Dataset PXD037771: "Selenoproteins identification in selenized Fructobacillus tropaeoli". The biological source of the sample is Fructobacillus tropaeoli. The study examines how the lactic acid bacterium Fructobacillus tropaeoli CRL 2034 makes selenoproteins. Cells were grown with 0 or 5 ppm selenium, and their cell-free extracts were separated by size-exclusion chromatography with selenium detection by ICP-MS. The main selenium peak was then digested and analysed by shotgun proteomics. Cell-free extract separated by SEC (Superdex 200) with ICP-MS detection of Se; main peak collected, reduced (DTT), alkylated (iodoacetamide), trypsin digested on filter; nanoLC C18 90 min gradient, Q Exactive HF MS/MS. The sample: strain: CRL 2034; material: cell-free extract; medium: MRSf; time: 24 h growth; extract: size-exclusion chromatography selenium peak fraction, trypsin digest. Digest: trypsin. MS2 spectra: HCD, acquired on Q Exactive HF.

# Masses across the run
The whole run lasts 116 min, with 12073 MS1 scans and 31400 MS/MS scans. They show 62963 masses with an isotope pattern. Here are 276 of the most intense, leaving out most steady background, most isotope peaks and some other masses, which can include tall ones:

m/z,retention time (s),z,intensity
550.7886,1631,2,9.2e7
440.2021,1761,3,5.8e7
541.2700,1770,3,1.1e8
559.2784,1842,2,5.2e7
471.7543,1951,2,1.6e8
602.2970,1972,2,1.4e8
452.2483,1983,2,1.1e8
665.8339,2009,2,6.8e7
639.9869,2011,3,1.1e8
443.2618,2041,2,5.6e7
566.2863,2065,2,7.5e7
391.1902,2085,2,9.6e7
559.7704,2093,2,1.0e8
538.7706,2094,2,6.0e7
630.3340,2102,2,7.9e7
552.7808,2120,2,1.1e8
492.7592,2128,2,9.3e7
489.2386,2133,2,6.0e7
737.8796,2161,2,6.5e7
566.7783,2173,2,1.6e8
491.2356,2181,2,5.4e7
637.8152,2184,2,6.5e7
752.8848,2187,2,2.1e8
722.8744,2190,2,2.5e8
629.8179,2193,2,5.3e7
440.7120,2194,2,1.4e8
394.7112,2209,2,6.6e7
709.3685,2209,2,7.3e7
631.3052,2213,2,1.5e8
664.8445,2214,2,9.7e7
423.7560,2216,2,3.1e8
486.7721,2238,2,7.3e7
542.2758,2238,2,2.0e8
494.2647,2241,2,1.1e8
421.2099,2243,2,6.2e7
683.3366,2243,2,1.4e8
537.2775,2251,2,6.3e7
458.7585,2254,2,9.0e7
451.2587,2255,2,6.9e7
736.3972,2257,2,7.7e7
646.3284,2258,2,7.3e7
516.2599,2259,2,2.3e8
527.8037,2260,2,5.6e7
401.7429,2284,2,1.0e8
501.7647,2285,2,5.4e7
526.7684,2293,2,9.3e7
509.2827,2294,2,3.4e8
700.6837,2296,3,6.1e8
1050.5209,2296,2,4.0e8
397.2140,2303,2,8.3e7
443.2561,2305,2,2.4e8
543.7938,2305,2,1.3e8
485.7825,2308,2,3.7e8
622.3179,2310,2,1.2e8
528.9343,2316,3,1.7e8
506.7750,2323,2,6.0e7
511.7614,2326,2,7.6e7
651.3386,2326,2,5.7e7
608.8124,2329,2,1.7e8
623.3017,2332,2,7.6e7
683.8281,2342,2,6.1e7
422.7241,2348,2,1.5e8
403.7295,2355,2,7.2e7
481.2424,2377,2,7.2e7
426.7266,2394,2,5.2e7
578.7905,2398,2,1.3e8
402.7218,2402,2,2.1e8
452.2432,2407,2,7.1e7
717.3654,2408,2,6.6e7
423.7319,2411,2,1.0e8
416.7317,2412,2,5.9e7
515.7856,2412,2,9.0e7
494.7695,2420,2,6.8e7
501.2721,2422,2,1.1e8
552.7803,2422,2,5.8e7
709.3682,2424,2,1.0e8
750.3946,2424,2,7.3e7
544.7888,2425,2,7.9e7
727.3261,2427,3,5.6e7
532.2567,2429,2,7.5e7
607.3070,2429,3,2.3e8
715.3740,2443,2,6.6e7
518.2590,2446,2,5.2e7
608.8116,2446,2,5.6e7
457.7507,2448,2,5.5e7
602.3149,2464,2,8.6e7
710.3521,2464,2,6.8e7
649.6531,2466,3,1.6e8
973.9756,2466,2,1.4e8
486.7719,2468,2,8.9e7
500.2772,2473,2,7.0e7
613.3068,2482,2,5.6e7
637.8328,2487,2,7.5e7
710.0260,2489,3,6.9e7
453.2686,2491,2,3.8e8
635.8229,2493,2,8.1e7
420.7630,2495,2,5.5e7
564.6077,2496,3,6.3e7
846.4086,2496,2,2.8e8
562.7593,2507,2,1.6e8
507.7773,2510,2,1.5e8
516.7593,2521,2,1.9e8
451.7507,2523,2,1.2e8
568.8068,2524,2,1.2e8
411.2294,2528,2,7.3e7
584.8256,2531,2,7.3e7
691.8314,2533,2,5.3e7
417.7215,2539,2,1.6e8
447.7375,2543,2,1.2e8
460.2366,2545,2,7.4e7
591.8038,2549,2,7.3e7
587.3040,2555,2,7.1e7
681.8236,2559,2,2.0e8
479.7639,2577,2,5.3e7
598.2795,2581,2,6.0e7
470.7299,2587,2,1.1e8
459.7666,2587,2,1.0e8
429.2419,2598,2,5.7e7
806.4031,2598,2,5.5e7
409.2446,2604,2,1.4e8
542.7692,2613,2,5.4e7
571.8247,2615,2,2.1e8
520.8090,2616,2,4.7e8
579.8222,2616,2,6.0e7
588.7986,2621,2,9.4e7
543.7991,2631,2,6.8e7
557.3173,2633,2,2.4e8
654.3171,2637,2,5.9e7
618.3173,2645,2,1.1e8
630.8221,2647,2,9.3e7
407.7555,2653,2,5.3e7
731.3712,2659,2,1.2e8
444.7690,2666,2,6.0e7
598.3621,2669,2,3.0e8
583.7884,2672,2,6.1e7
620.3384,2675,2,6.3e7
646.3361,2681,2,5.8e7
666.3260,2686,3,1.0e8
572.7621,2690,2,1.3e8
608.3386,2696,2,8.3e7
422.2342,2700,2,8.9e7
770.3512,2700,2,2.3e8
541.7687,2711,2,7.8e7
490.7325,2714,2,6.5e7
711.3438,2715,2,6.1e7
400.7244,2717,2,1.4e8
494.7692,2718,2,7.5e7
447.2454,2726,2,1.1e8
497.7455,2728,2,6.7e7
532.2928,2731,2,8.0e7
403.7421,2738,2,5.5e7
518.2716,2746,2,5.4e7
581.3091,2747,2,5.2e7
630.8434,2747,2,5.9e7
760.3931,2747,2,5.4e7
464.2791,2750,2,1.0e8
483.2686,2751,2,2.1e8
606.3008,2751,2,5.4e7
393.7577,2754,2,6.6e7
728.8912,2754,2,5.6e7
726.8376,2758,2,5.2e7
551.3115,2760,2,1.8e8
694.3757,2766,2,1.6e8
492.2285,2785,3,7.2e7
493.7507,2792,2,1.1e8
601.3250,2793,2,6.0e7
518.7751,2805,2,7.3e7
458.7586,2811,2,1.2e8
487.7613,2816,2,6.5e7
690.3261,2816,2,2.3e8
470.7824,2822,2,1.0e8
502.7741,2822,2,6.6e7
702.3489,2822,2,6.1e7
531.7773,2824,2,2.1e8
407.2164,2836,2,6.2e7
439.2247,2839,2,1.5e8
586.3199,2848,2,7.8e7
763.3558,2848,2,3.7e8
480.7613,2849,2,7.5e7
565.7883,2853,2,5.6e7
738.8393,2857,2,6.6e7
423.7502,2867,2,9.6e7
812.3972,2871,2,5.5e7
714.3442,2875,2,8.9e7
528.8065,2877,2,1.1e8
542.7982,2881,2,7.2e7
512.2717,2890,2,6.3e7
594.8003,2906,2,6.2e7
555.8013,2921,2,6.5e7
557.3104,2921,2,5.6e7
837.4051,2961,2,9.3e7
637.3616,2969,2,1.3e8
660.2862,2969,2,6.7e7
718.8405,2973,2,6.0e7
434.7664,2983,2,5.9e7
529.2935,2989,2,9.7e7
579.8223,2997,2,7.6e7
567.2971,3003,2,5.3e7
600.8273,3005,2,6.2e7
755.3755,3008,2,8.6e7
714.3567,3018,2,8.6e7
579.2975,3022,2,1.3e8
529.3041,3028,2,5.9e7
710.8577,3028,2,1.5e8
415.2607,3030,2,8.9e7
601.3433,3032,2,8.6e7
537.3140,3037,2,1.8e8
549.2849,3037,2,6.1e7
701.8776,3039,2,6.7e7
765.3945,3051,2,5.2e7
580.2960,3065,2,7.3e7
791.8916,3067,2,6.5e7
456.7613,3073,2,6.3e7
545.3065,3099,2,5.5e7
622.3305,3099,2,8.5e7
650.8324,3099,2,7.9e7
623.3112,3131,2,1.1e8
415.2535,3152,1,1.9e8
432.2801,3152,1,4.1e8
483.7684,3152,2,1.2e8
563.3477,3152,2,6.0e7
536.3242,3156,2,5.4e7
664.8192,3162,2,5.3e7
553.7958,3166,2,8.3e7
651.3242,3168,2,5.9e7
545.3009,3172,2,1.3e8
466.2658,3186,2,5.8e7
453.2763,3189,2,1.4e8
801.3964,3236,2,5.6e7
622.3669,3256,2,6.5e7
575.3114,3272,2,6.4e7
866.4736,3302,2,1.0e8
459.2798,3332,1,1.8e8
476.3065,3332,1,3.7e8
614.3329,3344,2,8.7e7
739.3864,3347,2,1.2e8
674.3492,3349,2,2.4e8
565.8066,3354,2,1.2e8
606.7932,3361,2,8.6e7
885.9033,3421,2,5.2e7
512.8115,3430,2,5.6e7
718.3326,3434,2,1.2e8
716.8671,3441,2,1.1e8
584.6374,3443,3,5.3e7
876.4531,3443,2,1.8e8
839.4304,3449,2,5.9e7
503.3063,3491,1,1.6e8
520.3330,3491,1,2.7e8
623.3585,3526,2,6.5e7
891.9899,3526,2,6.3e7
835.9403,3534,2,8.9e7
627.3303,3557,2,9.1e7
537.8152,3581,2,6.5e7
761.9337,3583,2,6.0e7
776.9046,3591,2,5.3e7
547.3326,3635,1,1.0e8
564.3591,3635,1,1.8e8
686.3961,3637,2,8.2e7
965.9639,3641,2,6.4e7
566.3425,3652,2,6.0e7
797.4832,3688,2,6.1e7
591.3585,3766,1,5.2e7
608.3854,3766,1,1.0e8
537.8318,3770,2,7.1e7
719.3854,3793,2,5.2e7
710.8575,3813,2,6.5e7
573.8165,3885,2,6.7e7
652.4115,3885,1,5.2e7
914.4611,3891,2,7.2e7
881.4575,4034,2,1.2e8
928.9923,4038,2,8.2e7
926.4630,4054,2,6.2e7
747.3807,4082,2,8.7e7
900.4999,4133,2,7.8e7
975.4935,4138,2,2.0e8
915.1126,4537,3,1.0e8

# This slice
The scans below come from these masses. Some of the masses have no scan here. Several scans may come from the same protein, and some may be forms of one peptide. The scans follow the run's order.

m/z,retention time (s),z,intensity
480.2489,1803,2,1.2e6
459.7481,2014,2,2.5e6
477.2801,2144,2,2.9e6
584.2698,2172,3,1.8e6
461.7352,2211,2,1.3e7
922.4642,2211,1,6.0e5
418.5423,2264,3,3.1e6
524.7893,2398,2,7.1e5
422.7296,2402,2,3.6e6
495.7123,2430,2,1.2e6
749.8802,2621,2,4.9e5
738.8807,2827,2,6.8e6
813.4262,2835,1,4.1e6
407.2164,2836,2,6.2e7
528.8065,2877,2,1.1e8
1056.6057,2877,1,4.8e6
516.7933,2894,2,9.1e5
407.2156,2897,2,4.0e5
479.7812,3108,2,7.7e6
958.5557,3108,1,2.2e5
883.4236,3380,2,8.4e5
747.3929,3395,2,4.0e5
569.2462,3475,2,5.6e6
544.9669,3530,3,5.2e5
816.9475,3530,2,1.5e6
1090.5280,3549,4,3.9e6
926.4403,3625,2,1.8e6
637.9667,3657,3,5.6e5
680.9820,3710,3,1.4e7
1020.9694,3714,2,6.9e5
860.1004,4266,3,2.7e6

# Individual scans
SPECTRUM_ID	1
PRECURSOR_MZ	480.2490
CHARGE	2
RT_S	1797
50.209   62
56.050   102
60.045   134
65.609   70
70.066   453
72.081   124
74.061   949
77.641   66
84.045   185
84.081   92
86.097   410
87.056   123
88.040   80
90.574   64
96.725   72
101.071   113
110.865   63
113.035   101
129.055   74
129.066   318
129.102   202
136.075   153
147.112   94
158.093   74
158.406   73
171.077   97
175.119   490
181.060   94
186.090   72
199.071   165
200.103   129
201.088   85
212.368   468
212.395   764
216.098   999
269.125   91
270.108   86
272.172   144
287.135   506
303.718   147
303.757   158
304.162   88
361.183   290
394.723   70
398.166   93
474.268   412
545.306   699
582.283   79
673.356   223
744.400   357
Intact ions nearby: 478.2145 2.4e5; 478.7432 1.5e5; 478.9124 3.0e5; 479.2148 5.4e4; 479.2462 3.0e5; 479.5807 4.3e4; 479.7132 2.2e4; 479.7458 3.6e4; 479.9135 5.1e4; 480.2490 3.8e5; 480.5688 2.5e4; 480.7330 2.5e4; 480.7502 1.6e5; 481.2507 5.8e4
What it could be:
1) TNAQALADR (prob. 99%)
Protein: Uncharacterized protein (FTRO_0010650, A0A3F3H082)
Marked peaks:
| m/z | ion |
|---|---|
| 175.119 | y1+ |
| 361.183 | y3+ |
| 474.268 | y4+ |
| 545.306 | y5+ |
| 744.400 | y7+ |
| 216.098 | b2+ |
| 287.135 | b3+ |
| 158.093 | y1-NH3+ |
| 199.071 | b2-NH3+ |
| 269.125 | b3-H2O+ |
| 270.108 | b3-NH3+ |
| 398.166 | b4-NH3+ |
| 582.283 | b6-NH3+ |
| 74.061 | a1+ |
| 200.103 | int. AQ |
| 84.045 | imm Q-NH3 |
| 86.097 | imm L/I |
| 87.056 | imm N |
| 88.040 | imm D |
| 101.071 | imm Q |

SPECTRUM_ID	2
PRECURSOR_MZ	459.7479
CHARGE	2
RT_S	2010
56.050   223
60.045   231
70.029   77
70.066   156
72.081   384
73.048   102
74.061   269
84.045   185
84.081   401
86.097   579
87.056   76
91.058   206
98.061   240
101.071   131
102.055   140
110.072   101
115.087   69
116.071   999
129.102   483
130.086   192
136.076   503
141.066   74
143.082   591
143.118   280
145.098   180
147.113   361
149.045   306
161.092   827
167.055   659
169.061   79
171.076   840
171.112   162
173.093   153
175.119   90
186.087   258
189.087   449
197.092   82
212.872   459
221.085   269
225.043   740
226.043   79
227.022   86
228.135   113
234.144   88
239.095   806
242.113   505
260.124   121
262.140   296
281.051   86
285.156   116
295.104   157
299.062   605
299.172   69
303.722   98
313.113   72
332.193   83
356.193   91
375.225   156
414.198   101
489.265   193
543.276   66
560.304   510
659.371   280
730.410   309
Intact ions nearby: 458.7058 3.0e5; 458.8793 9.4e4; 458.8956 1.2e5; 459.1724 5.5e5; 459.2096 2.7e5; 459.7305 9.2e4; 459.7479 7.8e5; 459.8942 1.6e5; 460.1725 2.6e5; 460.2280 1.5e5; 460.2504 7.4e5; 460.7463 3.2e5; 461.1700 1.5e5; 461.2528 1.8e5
What it could be:
1) STAVANLDK (prob. 99%)
Protein: Uncharacterized protein (FTRO_0010650, A0A3F3H082)
Marked peaks:
| m/z | ion |
|---|---|
| 147.113 | y1+ |
| 262.140 | y2+ |
| 375.225 | y3+ |
| 489.265 | y4+ |
| 560.304 | y5+ |
| 659.371 | y6+ |
| 730.410 | y7+ |
| 189.087 | b2+ |
| 260.124 | b3+ |
| 129.102 | y1-H2O+ |
| 130.086 | y1-NH3+ |
| 543.276 | y5-NH3+ |
| 171.076 | b2-H2O+ |
| 242.113 | b3-H2O+ |
| 60.045 | a1+ |
| 161.092 | a2+ |
| 285.156 | int. VAN |
| 299.172 | int. ANL |
| 356.193 | int. AVAN |
| 414.198 | int. ANLD |
| 72.081 | imm V |
| 74.061 | imm T |
| 84.081 | imm K-NH3 |
| 86.097 | imm L/I |
| 87.056 | imm N |

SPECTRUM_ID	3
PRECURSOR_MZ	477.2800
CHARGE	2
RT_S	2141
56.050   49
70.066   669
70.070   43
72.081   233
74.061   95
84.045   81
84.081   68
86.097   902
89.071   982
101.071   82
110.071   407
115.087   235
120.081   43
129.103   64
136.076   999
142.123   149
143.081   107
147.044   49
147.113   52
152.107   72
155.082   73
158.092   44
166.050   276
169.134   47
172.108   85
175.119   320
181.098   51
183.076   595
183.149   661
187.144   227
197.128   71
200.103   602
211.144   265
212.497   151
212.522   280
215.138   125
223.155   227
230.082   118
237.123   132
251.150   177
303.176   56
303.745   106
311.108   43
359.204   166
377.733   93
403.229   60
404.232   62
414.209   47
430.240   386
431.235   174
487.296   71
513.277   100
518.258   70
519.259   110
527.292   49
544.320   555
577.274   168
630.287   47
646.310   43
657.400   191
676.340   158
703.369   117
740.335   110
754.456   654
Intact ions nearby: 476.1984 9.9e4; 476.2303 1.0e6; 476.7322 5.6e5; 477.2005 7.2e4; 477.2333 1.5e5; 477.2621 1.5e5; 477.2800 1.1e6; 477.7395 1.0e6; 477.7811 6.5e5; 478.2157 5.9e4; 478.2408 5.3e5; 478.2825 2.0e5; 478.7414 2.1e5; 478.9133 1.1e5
What it could be:
1) AQPILQQR (prob. 99%)
Protein: Thioredoxin reductase (FTRO_0013540, A0A3F3H147)
Marked peaks:
| m/z | ion |
|---|---|
| 175.119 | y1+ |
| 303.176 | y2+ |
| 431.235 | y3+ |
| 544.320 | y4+ |
| 657.400 | y5+ |
| 754.456 | y6+ |
| 377.733 | y6++ |
| 200.103 | b2+ |
| 158.092 | y1-NH3+ |
| 414.209 | y3-NH3+ |
| 527.292 | y4-NH3+ |
| 183.076 | b2-NH3+ |
| 172.108 | a2+ |
| 70.066 | imm P |
| 84.045 | imm Q-NH3 |
| 86.097 | imm L/I |
| 101.071 | imm Q |
Probable second peptide in the scan: LTYM(ox)APSR [z=2] - b2+ 215.138, y3+ 359.204, y4+ 430.240, y5+ 577.274, y6+ 740.335

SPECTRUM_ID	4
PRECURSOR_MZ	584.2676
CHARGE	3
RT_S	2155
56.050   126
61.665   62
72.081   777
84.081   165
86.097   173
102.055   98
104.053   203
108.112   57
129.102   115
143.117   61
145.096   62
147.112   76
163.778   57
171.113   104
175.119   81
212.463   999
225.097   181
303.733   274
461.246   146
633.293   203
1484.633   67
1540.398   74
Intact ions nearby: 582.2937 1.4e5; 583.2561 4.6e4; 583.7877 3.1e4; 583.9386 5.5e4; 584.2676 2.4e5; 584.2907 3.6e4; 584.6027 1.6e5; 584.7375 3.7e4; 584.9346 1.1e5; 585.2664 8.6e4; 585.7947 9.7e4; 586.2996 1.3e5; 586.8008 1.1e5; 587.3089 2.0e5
What it could be: unassigned

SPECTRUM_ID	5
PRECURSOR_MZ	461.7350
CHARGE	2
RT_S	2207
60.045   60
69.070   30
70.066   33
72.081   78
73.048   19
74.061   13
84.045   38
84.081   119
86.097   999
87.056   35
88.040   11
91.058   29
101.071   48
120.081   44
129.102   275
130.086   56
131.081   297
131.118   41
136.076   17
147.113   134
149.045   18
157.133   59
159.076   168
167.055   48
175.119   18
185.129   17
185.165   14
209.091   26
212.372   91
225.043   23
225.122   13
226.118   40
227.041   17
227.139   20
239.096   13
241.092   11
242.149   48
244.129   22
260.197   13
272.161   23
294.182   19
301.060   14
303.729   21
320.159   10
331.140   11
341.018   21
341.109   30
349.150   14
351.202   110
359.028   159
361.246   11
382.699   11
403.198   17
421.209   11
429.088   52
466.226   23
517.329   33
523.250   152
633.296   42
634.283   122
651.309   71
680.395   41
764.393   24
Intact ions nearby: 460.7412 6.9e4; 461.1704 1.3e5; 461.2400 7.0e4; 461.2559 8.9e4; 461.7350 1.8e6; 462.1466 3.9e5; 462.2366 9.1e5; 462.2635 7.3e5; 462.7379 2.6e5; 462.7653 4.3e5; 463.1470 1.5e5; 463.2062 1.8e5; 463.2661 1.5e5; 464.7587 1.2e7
What it could be:
1) SAIQGDGFK (prob. 99%)
Protein: Cold shock protein CspA (FTRO_0070450, A0A3F3H4P2)
Marked peaks:
| m/z | ion |
|---|---|
| 147.113 | y1+ |
| 294.182 | y2+ |
| 351.202 | y3+ |
| 466.226 | y4+ |
| 523.250 | y5+ |
| 651.309 | y6+ |
| 764.393 | y7+ |
| 382.699 | y7++ |
| 159.076 | b2+ |
| 272.161 | b3+ |
| 129.102 | y1-H2O+ |
| 130.086 | y1-NH3+ |
| 633.296 | y6-H2O+ |
| 634.283 | y6-NH3+ |
| 60.045 | a1+ |
| 131.081 | a2+ |
| 157.133 | int. AI-CO |
| 185.129 | int. AI |
| 242.149 | int. IQ |
| 84.045 | imm Q-NH3 |
| 84.081 | imm K-NH3 |
| 86.097 | imm L/I |
| 88.040 | imm D |
| 101.071 | imm Q |
| 120.081 | imm F |

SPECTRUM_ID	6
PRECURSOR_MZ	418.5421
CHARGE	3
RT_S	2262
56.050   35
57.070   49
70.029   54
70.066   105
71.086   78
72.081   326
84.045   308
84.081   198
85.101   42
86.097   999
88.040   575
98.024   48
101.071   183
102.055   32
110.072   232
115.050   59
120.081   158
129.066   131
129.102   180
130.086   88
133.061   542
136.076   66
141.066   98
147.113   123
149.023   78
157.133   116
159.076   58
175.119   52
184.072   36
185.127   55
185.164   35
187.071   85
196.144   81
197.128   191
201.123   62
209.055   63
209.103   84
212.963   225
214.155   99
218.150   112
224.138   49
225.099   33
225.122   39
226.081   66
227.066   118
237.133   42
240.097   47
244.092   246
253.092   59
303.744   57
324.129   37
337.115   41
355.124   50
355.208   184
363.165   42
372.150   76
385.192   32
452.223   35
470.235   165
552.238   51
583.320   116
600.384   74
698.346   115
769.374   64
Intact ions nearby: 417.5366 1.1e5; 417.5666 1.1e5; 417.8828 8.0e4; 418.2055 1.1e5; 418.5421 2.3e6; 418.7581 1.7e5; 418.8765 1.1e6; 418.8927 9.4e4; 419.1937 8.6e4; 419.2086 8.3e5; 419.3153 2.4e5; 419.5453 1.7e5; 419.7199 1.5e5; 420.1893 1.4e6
What it could be:
1) DQQLADLDHAK (prob. 99%)
Protein: Uncharacterized protein (FTRO_0010650, A0A3F3H082)
Marked peaks:
| m/z | ion |
|---|---|
| 147.113 | y1+ |
| 218.150 | y2+ |
| 355.208 | y3+ |
| 470.235 | y4+ |
| 583.320 | y5+ |
| 698.346 | y6+ |
| 769.374 | y7+ |
| 385.192 | y7++ |
| 244.092 | b2+ |
| 372.150 | b3+ |
| 129.102 | y1-H2O+ |
| 130.086 | y1-NH3+ |
| 201.123 | y2-NH3+ |
| 452.223 | y4-H2O+ |
| 226.081 | b2-H2O+ |
| 227.066 | b2-NH3+ |
| 355.124 | b3-NH3+ |
| 88.040 | a1+ |
| 157.133 | int. LA-CO |
| 159.076 | int. AD-CO |
| 185.127 | int. LA |
| 187.071 | int. AD |
| 209.103 | int. HA |
| 225.099 | int. DH-CO |
| 253.092 | int. DH |
| 324.129 | int. DHA |
| 84.045 | imm Q-NH3 |
| 84.081 | imm K-NH3 |
| 86.097 | imm L/I |
| 101.071 | imm Q |
| 110.072 | imm H |

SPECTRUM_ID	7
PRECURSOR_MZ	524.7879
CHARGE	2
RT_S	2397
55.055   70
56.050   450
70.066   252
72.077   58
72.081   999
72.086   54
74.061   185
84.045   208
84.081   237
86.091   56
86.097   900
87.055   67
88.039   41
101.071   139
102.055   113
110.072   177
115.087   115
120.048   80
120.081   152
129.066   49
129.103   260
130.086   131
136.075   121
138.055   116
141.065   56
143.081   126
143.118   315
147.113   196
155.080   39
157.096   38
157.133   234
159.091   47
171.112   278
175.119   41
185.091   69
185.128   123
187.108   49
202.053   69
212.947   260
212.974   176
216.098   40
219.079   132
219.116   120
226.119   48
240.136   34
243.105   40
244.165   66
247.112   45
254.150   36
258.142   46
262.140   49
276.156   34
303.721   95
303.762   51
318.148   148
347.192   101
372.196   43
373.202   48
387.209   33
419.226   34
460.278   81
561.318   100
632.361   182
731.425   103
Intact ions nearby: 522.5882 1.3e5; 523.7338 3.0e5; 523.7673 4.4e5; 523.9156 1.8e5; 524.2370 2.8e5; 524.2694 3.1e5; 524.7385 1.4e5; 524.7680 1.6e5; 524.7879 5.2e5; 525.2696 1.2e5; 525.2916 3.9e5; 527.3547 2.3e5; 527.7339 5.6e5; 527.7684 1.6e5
What it could be:
1) VAM(ox)VATLAEK (prob. 99%)
Protein: Geranylgeranyl pyrophosphate synthase (ispA, A0A3F3H0G4)
Marked peaks:
| m/z | ion |
|---|---|
| 147.113 | y1+ |
| 276.156 | y2+ |
| 347.192 | y3+ |
| 460.278 | y4+ |
| 561.318 | y5+ |
| 632.361 | y6+ |
| 731.425 | y7+ |
| 171.112 | b2+ |
| 318.148 | b3+ |
| 129.103 | y1-H2O+ |
| 130.086 | y1-NH3+ |
| 258.142 | y2-H2O+ |
| 254.150 | b3-CH4SO+ |
| 143.118 | a2+ |
| 157.133 | int. LA-CO |
| 185.128 | int. LA |
| 219.079 | int. AM(ox) |
| 219.116 | int. M(ox)V-CO |
| 247.112 | int. M(ox)V |
| 72.081 | imm V |
| 74.061 | imm T |
| 84.045 | imm E-H2O |
| 84.081 | imm K-NH3 |
| 86.097 | imm L/I |
| 102.055 | imm E |

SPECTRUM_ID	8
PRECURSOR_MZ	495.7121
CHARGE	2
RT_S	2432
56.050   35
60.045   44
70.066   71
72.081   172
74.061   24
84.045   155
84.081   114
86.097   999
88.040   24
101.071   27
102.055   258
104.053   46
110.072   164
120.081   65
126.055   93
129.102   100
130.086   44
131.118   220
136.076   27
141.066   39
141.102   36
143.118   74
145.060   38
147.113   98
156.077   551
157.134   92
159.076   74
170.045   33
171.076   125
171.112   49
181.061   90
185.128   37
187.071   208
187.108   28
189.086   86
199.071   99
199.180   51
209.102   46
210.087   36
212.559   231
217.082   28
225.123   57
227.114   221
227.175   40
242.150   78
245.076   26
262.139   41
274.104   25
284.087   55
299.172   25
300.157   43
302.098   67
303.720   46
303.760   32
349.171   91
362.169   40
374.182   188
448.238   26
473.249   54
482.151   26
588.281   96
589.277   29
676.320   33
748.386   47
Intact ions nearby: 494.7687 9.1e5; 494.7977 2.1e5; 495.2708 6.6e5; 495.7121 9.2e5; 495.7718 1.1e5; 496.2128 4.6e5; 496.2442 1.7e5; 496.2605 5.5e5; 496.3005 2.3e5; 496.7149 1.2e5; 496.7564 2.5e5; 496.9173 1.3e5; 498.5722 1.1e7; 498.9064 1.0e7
What it could be:
1) ESGEDVFAH (prob. 99%)
Protein: Cold shock protein CspA (FTRO_0070450, A0A3F3H4P2)
Marked peaks:
| m/z | ion |
|---|---|
| 156.077 | y1+ |
| 227.114 | y2+ |
| 374.182 | y3+ |
| 473.249 | y4+ |
| 588.281 | y5+ |
| 217.082 | b2+ |
| 274.104 | b3+ |
| 209.102 | y2-H2O+ |
| 199.071 | b2-H2O+ |
| 102.055 | a1+ |
| 189.086 | a2+ |
| 284.087 | int. GED-H2O |
| 302.098 | int. GED |
| 362.169 | int. DVF |
| 60.045 | imm S |
| 72.081 | imm V |
| 84.045 | imm E-H2O |
| 88.040 | imm D |
| 110.072 | imm H |
| 120.081 | imm F |

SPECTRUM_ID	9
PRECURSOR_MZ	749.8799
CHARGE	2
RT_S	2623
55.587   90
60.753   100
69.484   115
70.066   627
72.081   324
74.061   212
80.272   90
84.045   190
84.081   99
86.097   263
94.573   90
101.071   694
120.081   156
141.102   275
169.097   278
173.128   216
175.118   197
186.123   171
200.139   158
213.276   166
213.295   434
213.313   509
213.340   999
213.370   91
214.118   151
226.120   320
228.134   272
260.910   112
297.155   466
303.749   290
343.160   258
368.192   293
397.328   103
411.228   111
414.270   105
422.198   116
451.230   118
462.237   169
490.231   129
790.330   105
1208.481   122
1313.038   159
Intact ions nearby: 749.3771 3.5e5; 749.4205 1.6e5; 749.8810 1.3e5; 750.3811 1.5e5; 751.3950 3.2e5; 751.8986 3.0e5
What it could be: unassigned

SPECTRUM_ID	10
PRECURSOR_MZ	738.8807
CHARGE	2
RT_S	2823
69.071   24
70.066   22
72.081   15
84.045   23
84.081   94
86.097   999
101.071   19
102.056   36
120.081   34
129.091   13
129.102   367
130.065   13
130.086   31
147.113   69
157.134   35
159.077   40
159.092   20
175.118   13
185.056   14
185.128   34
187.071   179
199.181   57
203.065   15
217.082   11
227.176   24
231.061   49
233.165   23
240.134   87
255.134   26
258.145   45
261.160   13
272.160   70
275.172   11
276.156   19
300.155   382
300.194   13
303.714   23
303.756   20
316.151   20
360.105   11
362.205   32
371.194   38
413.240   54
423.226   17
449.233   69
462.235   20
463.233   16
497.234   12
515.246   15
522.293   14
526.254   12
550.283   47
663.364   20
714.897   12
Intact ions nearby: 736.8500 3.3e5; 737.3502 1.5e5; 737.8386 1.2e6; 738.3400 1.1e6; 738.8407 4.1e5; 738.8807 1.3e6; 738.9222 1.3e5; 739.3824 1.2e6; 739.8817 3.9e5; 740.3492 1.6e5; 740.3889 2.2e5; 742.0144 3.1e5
What it could be:
1) DAIIADNTLTSSQK (prob. 99%)
Protein: Uncharacterized protein (FTRO_0010650, A0A3F3H082)
Marked peaks:
| m/z | ion |
|---|---|
| 147.113 | y1+ |
| 275.172 | y2+ |
| 362.205 | y3+ |
| 449.233 | y4+ |
| 550.283 | y5+ |
| 663.364 | y6+ |
| 187.071 | b2+ |
| 300.155 | b3+ |
| 413.240 | b4+ |
| 129.102 | y1-H2O+ |
| 130.086 | y1-NH3+ |
| 258.145 | y2-NH3+ |
| 159.077 | a2+ |
| 272.160 | a3+ |
| 157.134 | int. AI-CO |
| 185.128 | int. AI |
| 199.181 | int. II-CO |
| 227.176 | int. II |
| 84.045 | imm Q-NH3 |
| 84.081 | imm K-NH3 |
| 86.097 | imm L/I |
| 101.071 | imm Q |

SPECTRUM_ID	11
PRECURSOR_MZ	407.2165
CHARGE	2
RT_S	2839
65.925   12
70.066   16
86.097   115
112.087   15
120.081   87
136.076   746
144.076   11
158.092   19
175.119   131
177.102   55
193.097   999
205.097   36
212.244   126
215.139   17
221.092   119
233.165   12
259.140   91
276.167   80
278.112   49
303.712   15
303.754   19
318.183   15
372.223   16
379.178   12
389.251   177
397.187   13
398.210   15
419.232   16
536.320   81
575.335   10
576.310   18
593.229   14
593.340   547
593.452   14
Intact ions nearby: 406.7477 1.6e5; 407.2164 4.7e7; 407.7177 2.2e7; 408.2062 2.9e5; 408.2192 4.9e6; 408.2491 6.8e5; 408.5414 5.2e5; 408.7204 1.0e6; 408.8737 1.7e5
What it could be:
1) GYGFITR (prob. 99%)
Protein: Cold shock protein CspA (FTRO_0070450, A0A3F3H4P2)
Marked peaks:
| m/z | ion |
|---|---|
| 175.119 | y1+ |
| 276.167 | y2+ |
| 389.251 | y3+ |
| 536.320 | y4+ |
| 593.340 | y5+ |
| 221.092 | b2+ |
| 278.112 | b3+ |
| 158.092 | y1-NH3+ |
| 259.140 | y2-NH3+ |
| 372.223 | y3-NH3+ |
| 575.335 | y5-H2O+ |
| 576.310 | y5-NH3+ |
| 193.097 | a2+ |
| 398.210 | p-H2O++ |
| 177.102 | int. GF-CO |
| 205.097 | int. GF |
| 215.139 | int. IT |
| 318.183 | int. GFI |
| 419.232 | int. GFIT |
| 86.097 | imm L/I |
| 112.087 | imm R-NH3 |
| 120.081 | imm F |
| 136.076 | imm Y |

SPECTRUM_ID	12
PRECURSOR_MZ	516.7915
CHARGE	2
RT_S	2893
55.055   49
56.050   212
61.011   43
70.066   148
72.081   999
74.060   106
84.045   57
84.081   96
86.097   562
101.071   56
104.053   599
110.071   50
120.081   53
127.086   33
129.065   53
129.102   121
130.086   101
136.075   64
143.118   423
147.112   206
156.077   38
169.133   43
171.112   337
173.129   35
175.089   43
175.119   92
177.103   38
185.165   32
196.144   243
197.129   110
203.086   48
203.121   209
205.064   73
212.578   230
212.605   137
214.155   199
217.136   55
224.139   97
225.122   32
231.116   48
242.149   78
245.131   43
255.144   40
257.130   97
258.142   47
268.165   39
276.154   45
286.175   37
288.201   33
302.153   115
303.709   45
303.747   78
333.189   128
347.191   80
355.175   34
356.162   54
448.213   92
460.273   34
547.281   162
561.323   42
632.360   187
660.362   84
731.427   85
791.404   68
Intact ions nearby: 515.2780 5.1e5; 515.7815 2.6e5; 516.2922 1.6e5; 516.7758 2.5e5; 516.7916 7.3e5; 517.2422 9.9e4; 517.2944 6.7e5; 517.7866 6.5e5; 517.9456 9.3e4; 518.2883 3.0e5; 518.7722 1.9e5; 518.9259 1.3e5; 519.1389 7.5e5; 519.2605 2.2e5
Relative to scan 7, this peptide measures about 15.99 Da lighter. The peaks in common include scan 7's b2+, y1+, y2+, y3+, y4+, y5+, y6+ and y7+. Moved by the same mass: that scan's b3+ to 302.153.
What it could be:
1) VAMVATLAEK (prob. 99%)
Protein: Geranylgeranyl pyrophosphate synthase (ispA, A0A3F3H0G4)
Marked peaks:
| m/z | ion |
|---|---|
| 147.112 | y1+ |
| 276.154 | y2+ |
| 347.191 | y3+ |
| 460.273 | y4+ |
| 561.323 | y5+ |
| 632.360 | y6+ |
| 731.427 | y7+ |
| 171.112 | b2+ |
| 302.153 | b3+ |
| 129.102 | y1-H2O+ |
| 130.086 | y1-NH3+ |
| 258.142 | y2-H2O+ |
| 143.118 | a2+ |
| 175.089 | int. AM-CO |
| 203.086 | int. AM |
| 203.121 | int. MV-CO |
| 231.116 | int. MV |
| 268.165 | int. ATL-H2O |
| 286.175 | int. ATL |
| 72.081 | imm V |
| 74.060 | imm T |
| 84.045 | imm E-H2O |
| 84.081 | imm K-NH3 |
| 86.097 | imm L/I |
| 104.053 | imm M |

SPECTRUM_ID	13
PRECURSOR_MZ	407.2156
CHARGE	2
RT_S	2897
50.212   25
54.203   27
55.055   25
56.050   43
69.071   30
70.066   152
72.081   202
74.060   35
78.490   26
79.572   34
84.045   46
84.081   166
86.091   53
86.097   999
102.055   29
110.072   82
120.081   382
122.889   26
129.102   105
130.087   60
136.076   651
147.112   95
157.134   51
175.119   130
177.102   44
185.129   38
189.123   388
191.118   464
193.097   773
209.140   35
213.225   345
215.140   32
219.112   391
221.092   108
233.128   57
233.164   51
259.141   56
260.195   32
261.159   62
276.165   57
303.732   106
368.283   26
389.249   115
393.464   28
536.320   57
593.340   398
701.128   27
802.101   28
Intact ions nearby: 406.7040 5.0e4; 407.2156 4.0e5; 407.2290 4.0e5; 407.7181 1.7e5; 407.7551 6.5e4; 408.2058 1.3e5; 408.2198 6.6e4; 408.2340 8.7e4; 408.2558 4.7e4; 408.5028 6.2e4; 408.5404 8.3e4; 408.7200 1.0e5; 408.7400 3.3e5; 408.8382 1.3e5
The same precursor as scan 11. Shared peaks include scan 11's b2+, y1+, y2+, y3+, y4+ and y5+.
What it could be:
1) GYGFITR (prob. 99%)
Protein: Cold shock protein CspA (FTRO_0070450, A0A3F3H4P2)
Marked peaks:
| m/z | ion |
|---|---|
| 175.119 | y1+ |
| 276.165 | y2+ |
| 389.249 | y3+ |
| 536.320 | y4+ |
| 593.340 | y5+ |
| 221.092 | b2+ |
| 259.141 | y2-NH3+ |
| 193.097 | a2+ |
| 215.140 | int. IT |
| 233.164 | int. FI-CO |
| 261.159 | int. FI |
| 74.060 | imm T |
| 86.097 | imm L/I |
| 120.081 | imm F |
| 136.076 | imm Y |

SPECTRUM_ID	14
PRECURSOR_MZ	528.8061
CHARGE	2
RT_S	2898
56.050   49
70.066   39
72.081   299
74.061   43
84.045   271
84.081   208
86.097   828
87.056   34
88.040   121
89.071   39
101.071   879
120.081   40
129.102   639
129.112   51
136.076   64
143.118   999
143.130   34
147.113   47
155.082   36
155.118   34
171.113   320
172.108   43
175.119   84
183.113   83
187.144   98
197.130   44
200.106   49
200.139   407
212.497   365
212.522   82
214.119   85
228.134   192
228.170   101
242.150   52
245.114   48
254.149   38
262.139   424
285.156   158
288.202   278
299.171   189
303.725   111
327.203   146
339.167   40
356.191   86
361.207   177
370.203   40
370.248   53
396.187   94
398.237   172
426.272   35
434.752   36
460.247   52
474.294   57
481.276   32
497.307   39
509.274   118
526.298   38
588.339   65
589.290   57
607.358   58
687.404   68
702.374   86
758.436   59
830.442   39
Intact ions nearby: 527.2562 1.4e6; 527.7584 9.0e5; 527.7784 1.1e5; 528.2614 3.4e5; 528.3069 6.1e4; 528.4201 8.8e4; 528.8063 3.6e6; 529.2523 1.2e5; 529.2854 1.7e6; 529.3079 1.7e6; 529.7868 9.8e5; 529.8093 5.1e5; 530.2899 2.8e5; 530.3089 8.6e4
What it could be:
1) GLQAVNIVKD (prob. 99%)
Protein: Cold shock protein CspA (FTRO_0070450, A0A3F3H4P2)
Marked peaks:
| m/z | ion |
|---|---|
| 262.139 | y2+ |
| 361.207 | y3+ |
| 474.294 | y4+ |
| 588.339 | y5+ |
| 687.404 | y6+ |
| 758.436 | y7+ |
| 171.113 | b2+ |
| 299.171 | b3+ |
| 370.203 | b4+ |
| 245.114 | y2-NH3+ |
| 434.752 | y8-H2O++ |
| 143.118 | a2+ |
| 285.156 | int. AVN |
| 327.203 | int. VNI |
| 398.237 | int. AVNI |
| 426.272 | int. VNIV |
| 72.081 | imm V |
| 84.045 | imm Q-NH3 |
| 84.081 | imm K-NH3 |
| 86.097 | imm L/I |
| 87.056 | imm N |
| 88.040 | imm D |
| 101.071 | imm Q |

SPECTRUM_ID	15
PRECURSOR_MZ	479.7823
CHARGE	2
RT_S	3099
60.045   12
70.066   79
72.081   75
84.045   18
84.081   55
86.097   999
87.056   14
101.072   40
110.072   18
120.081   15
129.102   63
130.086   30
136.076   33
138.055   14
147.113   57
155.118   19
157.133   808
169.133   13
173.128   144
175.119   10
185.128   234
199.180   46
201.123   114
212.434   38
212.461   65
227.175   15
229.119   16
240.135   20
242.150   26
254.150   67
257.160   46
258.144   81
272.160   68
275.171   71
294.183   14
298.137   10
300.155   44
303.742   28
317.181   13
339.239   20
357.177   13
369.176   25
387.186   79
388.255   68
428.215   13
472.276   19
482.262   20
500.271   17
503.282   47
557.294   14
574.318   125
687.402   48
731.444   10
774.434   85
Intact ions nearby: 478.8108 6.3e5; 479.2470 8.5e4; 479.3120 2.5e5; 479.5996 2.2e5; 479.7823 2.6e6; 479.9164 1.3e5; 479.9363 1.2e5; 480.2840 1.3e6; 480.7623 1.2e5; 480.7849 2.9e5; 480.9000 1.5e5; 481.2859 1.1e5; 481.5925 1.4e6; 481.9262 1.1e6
What it could be:
1) ALSLADLQK (prob. 99%)
Protein: Large ribosomal subunit protein uL29 (rpmC, A0A3F3H1R6)
Marked peaks:
| m/z | ion |
|---|---|
| 147.113 | y1+ |
| 275.171 | y2+ |
| 388.255 | y3+ |
| 503.282 | y4+ |
| 574.318 | y5+ |
| 687.402 | y6+ |
| 774.434 | y7+ |
| 185.128 | b2+ |
| 272.160 | b3+ |
| 129.102 | y1-H2O+ |
| 130.086 | y1-NH3+ |
| 257.160 | y2-H2O+ |
| 258.144 | y2-NH3+ |
| 557.294 | y5-NH3+ |
| 254.150 | b3-H2O+ |
| 157.133 | a2+ |
| 173.128 | int. LS-CO |
| 201.123 | int. LS |
| 229.119 | int. DL |
| 242.150 | int. LQ |
| 300.155 | int. LAD |
| 357.177 | int. DLQ |
| 387.186 | int. SLAD |
| 428.215 | int. ADLQ |
| 60.045 | imm S |
| 84.045 | imm Q-NH3 |
| 84.081 | imm K-NH3 |
| 86.097 | imm L/I |
| 101.072 | imm Q |

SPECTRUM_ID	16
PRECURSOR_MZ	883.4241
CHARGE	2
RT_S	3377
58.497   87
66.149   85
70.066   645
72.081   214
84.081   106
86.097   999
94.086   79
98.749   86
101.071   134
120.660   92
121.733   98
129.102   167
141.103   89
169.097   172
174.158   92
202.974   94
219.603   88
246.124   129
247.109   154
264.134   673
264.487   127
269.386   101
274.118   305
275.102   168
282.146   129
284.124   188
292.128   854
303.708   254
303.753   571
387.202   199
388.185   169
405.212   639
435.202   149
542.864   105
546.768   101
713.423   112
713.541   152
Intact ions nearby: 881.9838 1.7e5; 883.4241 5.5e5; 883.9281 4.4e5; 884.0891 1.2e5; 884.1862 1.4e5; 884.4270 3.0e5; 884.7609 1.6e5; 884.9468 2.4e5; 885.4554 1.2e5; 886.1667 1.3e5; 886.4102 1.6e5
What it could be: no reliable match

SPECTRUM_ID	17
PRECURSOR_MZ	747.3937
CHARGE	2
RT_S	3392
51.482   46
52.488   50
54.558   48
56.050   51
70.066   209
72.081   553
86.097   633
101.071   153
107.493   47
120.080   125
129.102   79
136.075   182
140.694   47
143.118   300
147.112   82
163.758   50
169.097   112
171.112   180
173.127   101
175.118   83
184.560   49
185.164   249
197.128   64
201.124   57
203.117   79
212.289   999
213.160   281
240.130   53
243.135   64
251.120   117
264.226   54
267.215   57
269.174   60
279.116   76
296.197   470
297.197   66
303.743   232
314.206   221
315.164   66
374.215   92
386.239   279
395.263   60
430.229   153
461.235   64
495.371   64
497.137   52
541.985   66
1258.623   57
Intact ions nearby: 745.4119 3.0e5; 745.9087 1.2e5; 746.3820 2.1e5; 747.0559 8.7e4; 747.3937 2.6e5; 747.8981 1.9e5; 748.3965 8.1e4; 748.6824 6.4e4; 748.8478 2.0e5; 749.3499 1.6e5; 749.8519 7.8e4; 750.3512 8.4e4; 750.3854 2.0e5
What it could be: not identified

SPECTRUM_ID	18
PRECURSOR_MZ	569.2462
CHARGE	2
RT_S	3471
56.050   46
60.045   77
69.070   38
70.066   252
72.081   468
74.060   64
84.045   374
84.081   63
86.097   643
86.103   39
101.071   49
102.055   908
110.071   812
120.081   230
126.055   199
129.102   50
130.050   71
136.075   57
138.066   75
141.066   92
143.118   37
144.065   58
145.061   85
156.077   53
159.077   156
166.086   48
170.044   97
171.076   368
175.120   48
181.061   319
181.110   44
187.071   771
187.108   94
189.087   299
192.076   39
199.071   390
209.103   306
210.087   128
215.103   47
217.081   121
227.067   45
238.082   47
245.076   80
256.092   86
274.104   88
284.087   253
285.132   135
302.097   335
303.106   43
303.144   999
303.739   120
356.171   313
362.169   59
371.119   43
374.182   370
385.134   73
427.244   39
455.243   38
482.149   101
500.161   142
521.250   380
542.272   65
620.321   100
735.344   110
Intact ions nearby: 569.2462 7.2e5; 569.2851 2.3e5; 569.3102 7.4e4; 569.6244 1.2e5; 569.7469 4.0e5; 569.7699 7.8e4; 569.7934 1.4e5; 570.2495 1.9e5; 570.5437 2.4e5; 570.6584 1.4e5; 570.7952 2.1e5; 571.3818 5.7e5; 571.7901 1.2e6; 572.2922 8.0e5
Against scan 8, the neutral mass is about 147.07 Da heavier. The peaks in common include scan 8's b2+ and b3+. Shifted by that mass: that scan's y1+ to 303.144 (y2+ here), y2+ to 374.182 (y3+ here), y3+ to 521.250 (y4+ here), y4+ to 620.321 (y5+ here), y5+ to 735.344 (y6+ here).
What it could be:
1) ESGEDVFAHF (prob. 99%)
Protein: Cold shock protein CspA (FTRO_0070450, A0A3F3H4P2)
Marked peaks:
| m/z | ion |
|---|---|
| 166.086 | y1+ |
| 303.144 | y2+ |
| 374.182 | y3+ |
| 521.250 | y4+ |
| 620.321 | y5+ |
| 735.344 | y6+ |
| 217.081 | b2+ |
| 274.104 | b3+ |
| 285.132 | y2-H2O+ |
| 356.171 | y3-H2O+ |
| 199.071 | b2-H2O+ |
| 256.092 | b3-H2O+ |
| 385.134 | b4-H2O+ |
| 500.161 | b5-H2O+ |
| 102.055 | a1+ |
| 189.087 | a2+ |
| 145.061 | int. SG |
| 159.077 | int. GE-CO |
| 181.110 | int. AH-CO |
| 187.071 | int. GE |
| 187.108 | int. DV-CO |
| 209.103 | int. AH |
| 215.103 | int. DV |
| 227.067 | int. ED-H2O |
| 245.076 | int. ED |
| 284.087 | int. GED-H2O |
| 302.097 | int. GED |
| 362.169 | int. DVF |
| 455.243 | int. VFAH |
| 60.045 | imm S |
| 72.081 | imm V |
| 84.045 | imm E-H2O |
| 110.071 | imm H |
| 120.081 | imm F |

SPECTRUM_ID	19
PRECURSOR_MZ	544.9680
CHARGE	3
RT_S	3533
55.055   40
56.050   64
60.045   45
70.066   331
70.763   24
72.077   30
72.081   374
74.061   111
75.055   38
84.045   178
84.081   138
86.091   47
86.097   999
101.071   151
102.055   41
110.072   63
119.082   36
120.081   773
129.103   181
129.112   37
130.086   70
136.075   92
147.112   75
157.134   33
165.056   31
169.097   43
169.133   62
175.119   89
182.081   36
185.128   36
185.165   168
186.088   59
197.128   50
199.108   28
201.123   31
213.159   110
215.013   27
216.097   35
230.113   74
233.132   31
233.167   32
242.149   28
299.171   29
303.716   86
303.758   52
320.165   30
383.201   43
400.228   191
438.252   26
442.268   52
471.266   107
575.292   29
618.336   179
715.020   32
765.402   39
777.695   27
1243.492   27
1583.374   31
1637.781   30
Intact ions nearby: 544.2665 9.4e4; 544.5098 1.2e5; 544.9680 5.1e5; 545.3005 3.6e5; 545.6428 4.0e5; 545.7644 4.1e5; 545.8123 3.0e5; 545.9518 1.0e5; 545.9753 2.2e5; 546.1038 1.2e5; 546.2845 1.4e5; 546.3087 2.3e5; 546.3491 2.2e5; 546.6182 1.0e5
What it could be:
1) IVTQIGQQFFAPQR (prob. 99%)
Protein: Folate family ECF transporter S component (FTRO_0080120, A0A3F3H4X2)
Marked peaks:
| m/z | ion |
|---|---|
| 175.119 | y1+ |
| 400.228 | y3+ |
| 471.266 | y4+ |
| 618.336 | y5+ |
| 765.402 | y6+ |
| 383.201 | y6++ |
| 213.159 | b2+ |
| 442.268 | b4+ |
| 185.165 | a2+ |
| 169.097 | int. AP |
| 186.088 | int. GQ |
| 201.123 | int. VT |
| 230.113 | int. TQ |
| 242.149 | int. QI |
| 299.171 | int. QIG |
| 70.066 | imm P |
| 72.081 | imm V |
| 74.061 | imm T |
| 84.045 | imm Q-NH3 |
| 86.097 | imm L/I |
| 101.071 | imm Q |
| 120.081 | imm F |
| 129.112 | imm R |

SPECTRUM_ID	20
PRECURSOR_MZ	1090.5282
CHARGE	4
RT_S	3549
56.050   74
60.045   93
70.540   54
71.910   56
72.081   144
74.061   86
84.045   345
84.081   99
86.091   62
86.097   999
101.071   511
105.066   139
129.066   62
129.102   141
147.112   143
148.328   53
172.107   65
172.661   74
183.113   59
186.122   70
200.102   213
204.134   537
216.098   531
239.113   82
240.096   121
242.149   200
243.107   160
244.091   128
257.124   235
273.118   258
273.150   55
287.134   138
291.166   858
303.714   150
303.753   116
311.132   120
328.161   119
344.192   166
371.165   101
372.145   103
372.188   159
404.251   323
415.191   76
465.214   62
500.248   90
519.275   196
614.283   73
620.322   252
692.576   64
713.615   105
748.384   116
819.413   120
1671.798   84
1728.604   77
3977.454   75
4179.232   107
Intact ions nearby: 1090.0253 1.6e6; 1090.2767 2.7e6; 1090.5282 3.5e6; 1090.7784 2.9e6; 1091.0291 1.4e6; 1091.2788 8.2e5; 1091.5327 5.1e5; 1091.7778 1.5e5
What it could be:
1) SQGVQNEINQDDSLSQAQIDQQTATNQQVLQQAQTDLSGK with an M+2 precursor (prob. 85%)
2) something else (prob. 15%)
Protein: Uncharacterized protein (FTRO_0010650, A0A3F3H082)
Marked peaks:
| m/z | ion |
|---|---|
| 147.112 | y1+ |
| 74.061 | y1++ |
| 204.134 | y2+ |
| 291.166 | y3+ |
| 404.251 | y4+ |
| 519.275 | y5+ |
| 620.322 | y6+ |
| 748.384 | y7+ |
| 819.413 | y8+ |
| 216.098 | b2+ |
| 273.118 | b3+ |
| 372.188 | b4+ |
| 500.248 | b5+ |
| 614.283 | b6+ |
| 129.102 | y1-H2O+ |
| 186.122 | y2-H2O+ |
| 60.045 | a1+ |
| 344.192 | a4+ |
| 172.107 | int. QA-CO |
| 200.102 | int. QA |
| 242.149 | int. QI |
| 243.107 | int. QN |
| 244.091 | int. NE |
| 257.124 | int. QQ |
| 287.134 | int. SQA |
| 328.161 | int. QAQ |
| 371.165 | int. NQQ |
| 415.191 | int. SQAQ |
| 72.081 | imm V |
| 84.045 | imm E-H2O |
| 84.081 | imm K-NH3 |
| 86.097 | imm L/I |
| 101.071 | imm Q |

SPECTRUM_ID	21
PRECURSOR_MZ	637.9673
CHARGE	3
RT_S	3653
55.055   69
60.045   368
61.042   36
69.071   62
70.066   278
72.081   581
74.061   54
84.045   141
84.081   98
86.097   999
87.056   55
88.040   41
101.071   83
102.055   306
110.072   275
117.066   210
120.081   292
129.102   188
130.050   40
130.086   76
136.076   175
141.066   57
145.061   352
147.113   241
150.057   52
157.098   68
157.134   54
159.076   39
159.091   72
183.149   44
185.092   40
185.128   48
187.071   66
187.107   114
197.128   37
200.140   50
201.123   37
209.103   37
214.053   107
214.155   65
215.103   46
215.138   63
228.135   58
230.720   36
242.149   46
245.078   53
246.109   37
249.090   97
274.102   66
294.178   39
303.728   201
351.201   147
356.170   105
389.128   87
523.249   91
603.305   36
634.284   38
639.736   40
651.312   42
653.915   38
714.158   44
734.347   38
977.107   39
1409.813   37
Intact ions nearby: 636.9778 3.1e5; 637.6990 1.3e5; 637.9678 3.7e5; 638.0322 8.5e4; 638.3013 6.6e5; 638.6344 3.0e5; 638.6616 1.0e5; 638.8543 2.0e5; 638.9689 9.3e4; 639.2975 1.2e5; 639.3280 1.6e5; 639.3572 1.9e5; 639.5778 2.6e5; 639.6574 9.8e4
Against scan 5, this peptide measures about 989.42 Da heavier. The peaks in common include that scan's y1+, y2+, y3+, y5+ and y6+.
What it could be:
1) SGEDVFAHFSAIQGDGFK (prob. 90%)
Protein: Cold shock protein CspA (FTRO_0070450, A0A3F3H4P2)
Marked peaks:
| m/z | ion |
|---|---|
| 147.113 | y1+ |
| 74.061 | y1++ |
| 294.178 | y2+ |
| 351.201 | y3+ |
| 523.249 | y5+ |
| 651.312 | y6+ |
| 145.061 | b2+ |
| 274.102 | b3+ |
| 389.128 | b4+ |
| 129.102 | y1-H2O+ |
| 130.086 | y1-NH3+ |
| 634.284 | y6-NH3+ |
| 60.045 | a1+ |
| 117.066 | a2+ |
| 246.109 | a3+ |
| 141.066 | int. SA-H2O |
| 157.134 | int. AI-CO |
| 159.076 | int. SA |
| 185.128 | int. AI |
| 187.071 | int. GE |
| 187.107 | int. DV-CO |
| 209.103 | int. AH |
| 214.155 | int. IQ-CO |
| 215.103 | int. DV |
| 242.149 | int. IQ |
| 245.078 | int. ED |
| 356.170 | int. FAH |
| 72.081 | imm V |
| 84.045 | imm E-H2O |
| 84.081 | imm K-NH3 |
| 86.097 | imm L/I |
| 88.040 | imm D |
| 101.071 | imm Q |
| 102.055 | imm E |
| 110.072 | imm H |
| 120.081 | imm F |

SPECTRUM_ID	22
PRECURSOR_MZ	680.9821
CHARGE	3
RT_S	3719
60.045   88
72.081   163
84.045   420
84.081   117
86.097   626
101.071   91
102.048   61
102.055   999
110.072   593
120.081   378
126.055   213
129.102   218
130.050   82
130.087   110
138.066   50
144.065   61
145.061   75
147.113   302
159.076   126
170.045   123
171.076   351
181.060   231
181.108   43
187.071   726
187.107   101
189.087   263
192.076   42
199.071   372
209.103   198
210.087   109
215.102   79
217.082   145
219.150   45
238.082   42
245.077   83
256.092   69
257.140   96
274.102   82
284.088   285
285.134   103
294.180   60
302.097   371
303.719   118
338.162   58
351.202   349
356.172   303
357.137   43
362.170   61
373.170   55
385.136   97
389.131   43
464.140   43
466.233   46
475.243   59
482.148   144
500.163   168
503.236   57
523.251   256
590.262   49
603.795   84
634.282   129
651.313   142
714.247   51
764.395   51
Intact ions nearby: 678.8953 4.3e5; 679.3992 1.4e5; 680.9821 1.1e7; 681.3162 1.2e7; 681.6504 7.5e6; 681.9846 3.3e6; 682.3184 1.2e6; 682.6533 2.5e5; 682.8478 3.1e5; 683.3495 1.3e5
Compared with scan 21, this peptide measures about 129.04 Da heavier. Recurring here: scan 21's y1+, y2+, y3+, y5+ and y6+. Shifted by that mass: that scan's b2+ to 274.102 (b3+ here).
What it could be:
1) ESGEDVFAHFSAIQGDGFK (prob. 99%)
Protein: Cold shock protein CspA (FTRO_0070450, A0A3F3H4P2)
Marked peaks:
| m/z | ion |
|---|---|
| 147.113 | y1+ |
| 294.180 | y2+ |
| 351.202 | y3+ |
| 466.233 | y4+ |
| 523.251 | y5+ |
| 651.313 | y6+ |
| 764.395 | y7+ |
| 603.795 | y11++ |
| 217.082 | b2+ |
| 274.102 | b3+ |
| 129.102 | y1-H2O+ |
| 130.087 | y1-NH3+ |
| 634.282 | y6-NH3+ |
| 199.071 | b2-H2O+ |
| 256.092 | b3-H2O+ |
| 385.136 | b4-H2O+ |
| 500.163 | b5-H2O+ |
| 102.055 | a1+ |
| 189.087 | a2+ |
| 145.061 | int. SG |
| 159.076 | int. SA |
| 181.108 | int. AH-CO |
| 187.071 | int. GE |
| 187.107 | int. DV-CO |
| 209.103 | int. AH |
| 215.102 | int. DV |
| 245.077 | int. ED |
| 257.140 | int. HF-CO |
| 284.088 | int. GED-H2O |
| 285.134 | int. HF |
| 302.097 | int. GED |
| 356.172 | int. FAH |
| 362.170 | int. DVF |
| 389.131 | int. SGED |
| 60.045 | imm S |
| 72.081 | imm V |
| 84.045 | imm E-H2O |
| 84.081 | imm K-NH3 |
| 86.097 | imm L/I |
| 101.071 | imm Q |
| 110.072 | imm H |
| 120.081 | imm F |

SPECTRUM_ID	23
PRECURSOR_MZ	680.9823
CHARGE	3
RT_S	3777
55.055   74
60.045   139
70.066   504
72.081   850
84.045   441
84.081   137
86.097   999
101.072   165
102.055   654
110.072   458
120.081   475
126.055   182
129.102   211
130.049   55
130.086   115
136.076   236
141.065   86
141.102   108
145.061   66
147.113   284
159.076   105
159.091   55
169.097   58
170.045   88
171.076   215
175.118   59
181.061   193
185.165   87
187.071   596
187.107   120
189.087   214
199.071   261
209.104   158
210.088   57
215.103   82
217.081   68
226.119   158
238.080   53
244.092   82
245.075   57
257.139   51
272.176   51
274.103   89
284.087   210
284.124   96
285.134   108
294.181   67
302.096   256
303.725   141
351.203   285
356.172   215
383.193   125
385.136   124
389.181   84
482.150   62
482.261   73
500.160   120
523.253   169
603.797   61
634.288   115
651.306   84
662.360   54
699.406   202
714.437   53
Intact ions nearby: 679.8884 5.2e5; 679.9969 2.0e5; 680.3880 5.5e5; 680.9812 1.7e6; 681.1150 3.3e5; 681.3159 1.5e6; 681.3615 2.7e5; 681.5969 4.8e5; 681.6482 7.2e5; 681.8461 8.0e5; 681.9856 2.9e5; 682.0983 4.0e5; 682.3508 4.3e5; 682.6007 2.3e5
The same precursor as scan 22. Shared peaks include that scan's b2+, b3+, y1+, y2+, y3+, y5+, y6+ and y11++.
What it could be:
1) ESGEDVFAHFSAIQGDGFK (prob. 90%)
Protein: Cold shock protein CspA (FTRO_0070450, A0A3F3H4P2)
Marked peaks:
| m/z | ion |
|---|---|
| 147.113 | y1+ |
| 294.181 | y2+ |
| 351.203 | y3+ |
| 523.253 | y5+ |
| 651.306 | y6+ |
| 603.797 | y11++ |
| 217.081 | b2+ |
| 274.103 | b3+ |
| 129.102 | y1-H2O+ |
| 130.086 | y1-NH3+ |
| 634.288 | y6-NH3+ |
| 199.071 | b2-H2O+ |
| 385.136 | b4-H2O+ |
| 500.160 | b5-H2O+ |
| 102.055 | a1+ |
| 189.087 | a2+ |
| 141.065 | int. SA-H2O |
| 145.061 | int. SG |
| 159.076 | int. SA |
| 187.071 | int. GE |
| 187.107 | int. DV-CO |
| 209.104 | int. AH |
| 215.103 | int. DV |
| 245.075 | int. ED |
| 257.139 | int. HF-CO |
| 284.087 | int. GED-H2O |
| 285.134 | int. HF |
| 302.096 | int. GED |
| 356.172 | int. FAH |
| 60.045 | imm S |
| 72.081 | imm V |
| 84.045 | imm E-H2O |
| 84.081 | imm K-NH3 |
| 86.097 | imm L/I |
| 101.072 | imm Q |
| 110.072 | imm H |
| 120.081 | imm F |

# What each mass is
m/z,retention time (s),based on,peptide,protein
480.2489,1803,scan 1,TNAQALADR,Uncharacterized protein (A0A3F3H082)
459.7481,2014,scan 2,STAVANLDK,Uncharacterized protein (A0A3F3H082)
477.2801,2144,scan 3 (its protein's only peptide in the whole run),AQPILQQR,Thioredoxin reductase (A0A3F3H147) (rests on one peptide)
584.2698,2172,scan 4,unassigned,-
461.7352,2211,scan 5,SAIQGDGFK,Cold shock protein CspA (A0A3F3H4P2)
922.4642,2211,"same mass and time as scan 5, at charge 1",SAIQGDGFK,Cold shock protein CspA (A0A3F3H4P2)
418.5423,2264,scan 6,DQQLADLDHAK,Uncharacterized protein (A0A3F3H082)
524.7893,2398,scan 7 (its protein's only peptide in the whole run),VAM(ox)VATLAEK,ispA (rests on one peptide)
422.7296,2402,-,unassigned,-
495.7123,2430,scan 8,ESGEDVFAH,Cold shock protein CspA (A0A3F3H4P2)
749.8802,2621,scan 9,unassigned,-
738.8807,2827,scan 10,DAIIADNTLTSSQK,Uncharacterized protein (A0A3F3H082)
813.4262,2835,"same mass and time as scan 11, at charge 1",GYGFITR,Cold shock protein CspA (A0A3F3H4P2)
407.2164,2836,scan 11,GYGFITR,Cold shock protein CspA (A0A3F3H4P2)
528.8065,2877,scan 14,GLQAVNIVKD,Cold shock protein CspA (A0A3F3H4P2)
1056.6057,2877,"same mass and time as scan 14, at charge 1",GLQAVNIVKD,Cold shock protein CspA (A0A3F3H4P2)
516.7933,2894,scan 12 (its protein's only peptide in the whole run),VAMVATLAEK,ispA (rests on one peptide)
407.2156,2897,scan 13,GYGFITR,Cold shock protein CspA (A0A3F3H4P2)
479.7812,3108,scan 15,ALSLADLQK,rpmC
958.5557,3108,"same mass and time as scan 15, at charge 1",ALSLADLQK,rpmC
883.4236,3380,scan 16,unassigned,-
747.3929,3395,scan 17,unassigned,-
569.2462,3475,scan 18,ESGEDVFAHF,Cold shock protein CspA (A0A3F3H4P2)
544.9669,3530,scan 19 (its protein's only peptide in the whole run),IVTQIGQQFFAPQR,Folate family ECF transporter S component (A0A3F3H4X2) (rests on one peptide)
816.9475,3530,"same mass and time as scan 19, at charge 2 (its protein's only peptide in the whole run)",IVTQIGQQFFAPQR,Folate family ECF transporter S component (A0A3F3H4X2) (rests on one peptide)
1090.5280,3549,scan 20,SQGVQNEINQDDSLSQAQIDQQTATNQQVLQQAQTDLSGK with an M+2 precursor,Uncharacterized protein (A0A3F3H082)
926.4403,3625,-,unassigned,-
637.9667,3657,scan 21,SGEDVFAHFSAIQGDGFK,Cold shock protein CspA (A0A3F3H4P2)
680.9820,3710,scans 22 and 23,ESGEDVFAHFSAIQGDGFK,Cold shock protein CspA (A0A3F3H4P2)
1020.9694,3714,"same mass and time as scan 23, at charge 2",ESGEDVFAHFSAIQGDGFK,Cold shock protein CspA (A0A3F3H4P2)
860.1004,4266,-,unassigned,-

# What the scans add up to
- Scans 1, 2, 6, 10 and 20: 5 peptides of Uncharacterized protein (FTRO_0010650, A0A3F3H082). These scans cover residues 159-207, 231-239 and 246-270 of its 373 residues.
- Scans 5, 8, 11, 13, 14, 18, 21, 22 and 23: 7 peptides of Cold shock protein CspA (FTRO_0070450, A0A3F3H4P2). These scans cover residues 14-39 and 57-66 of its 66 residues.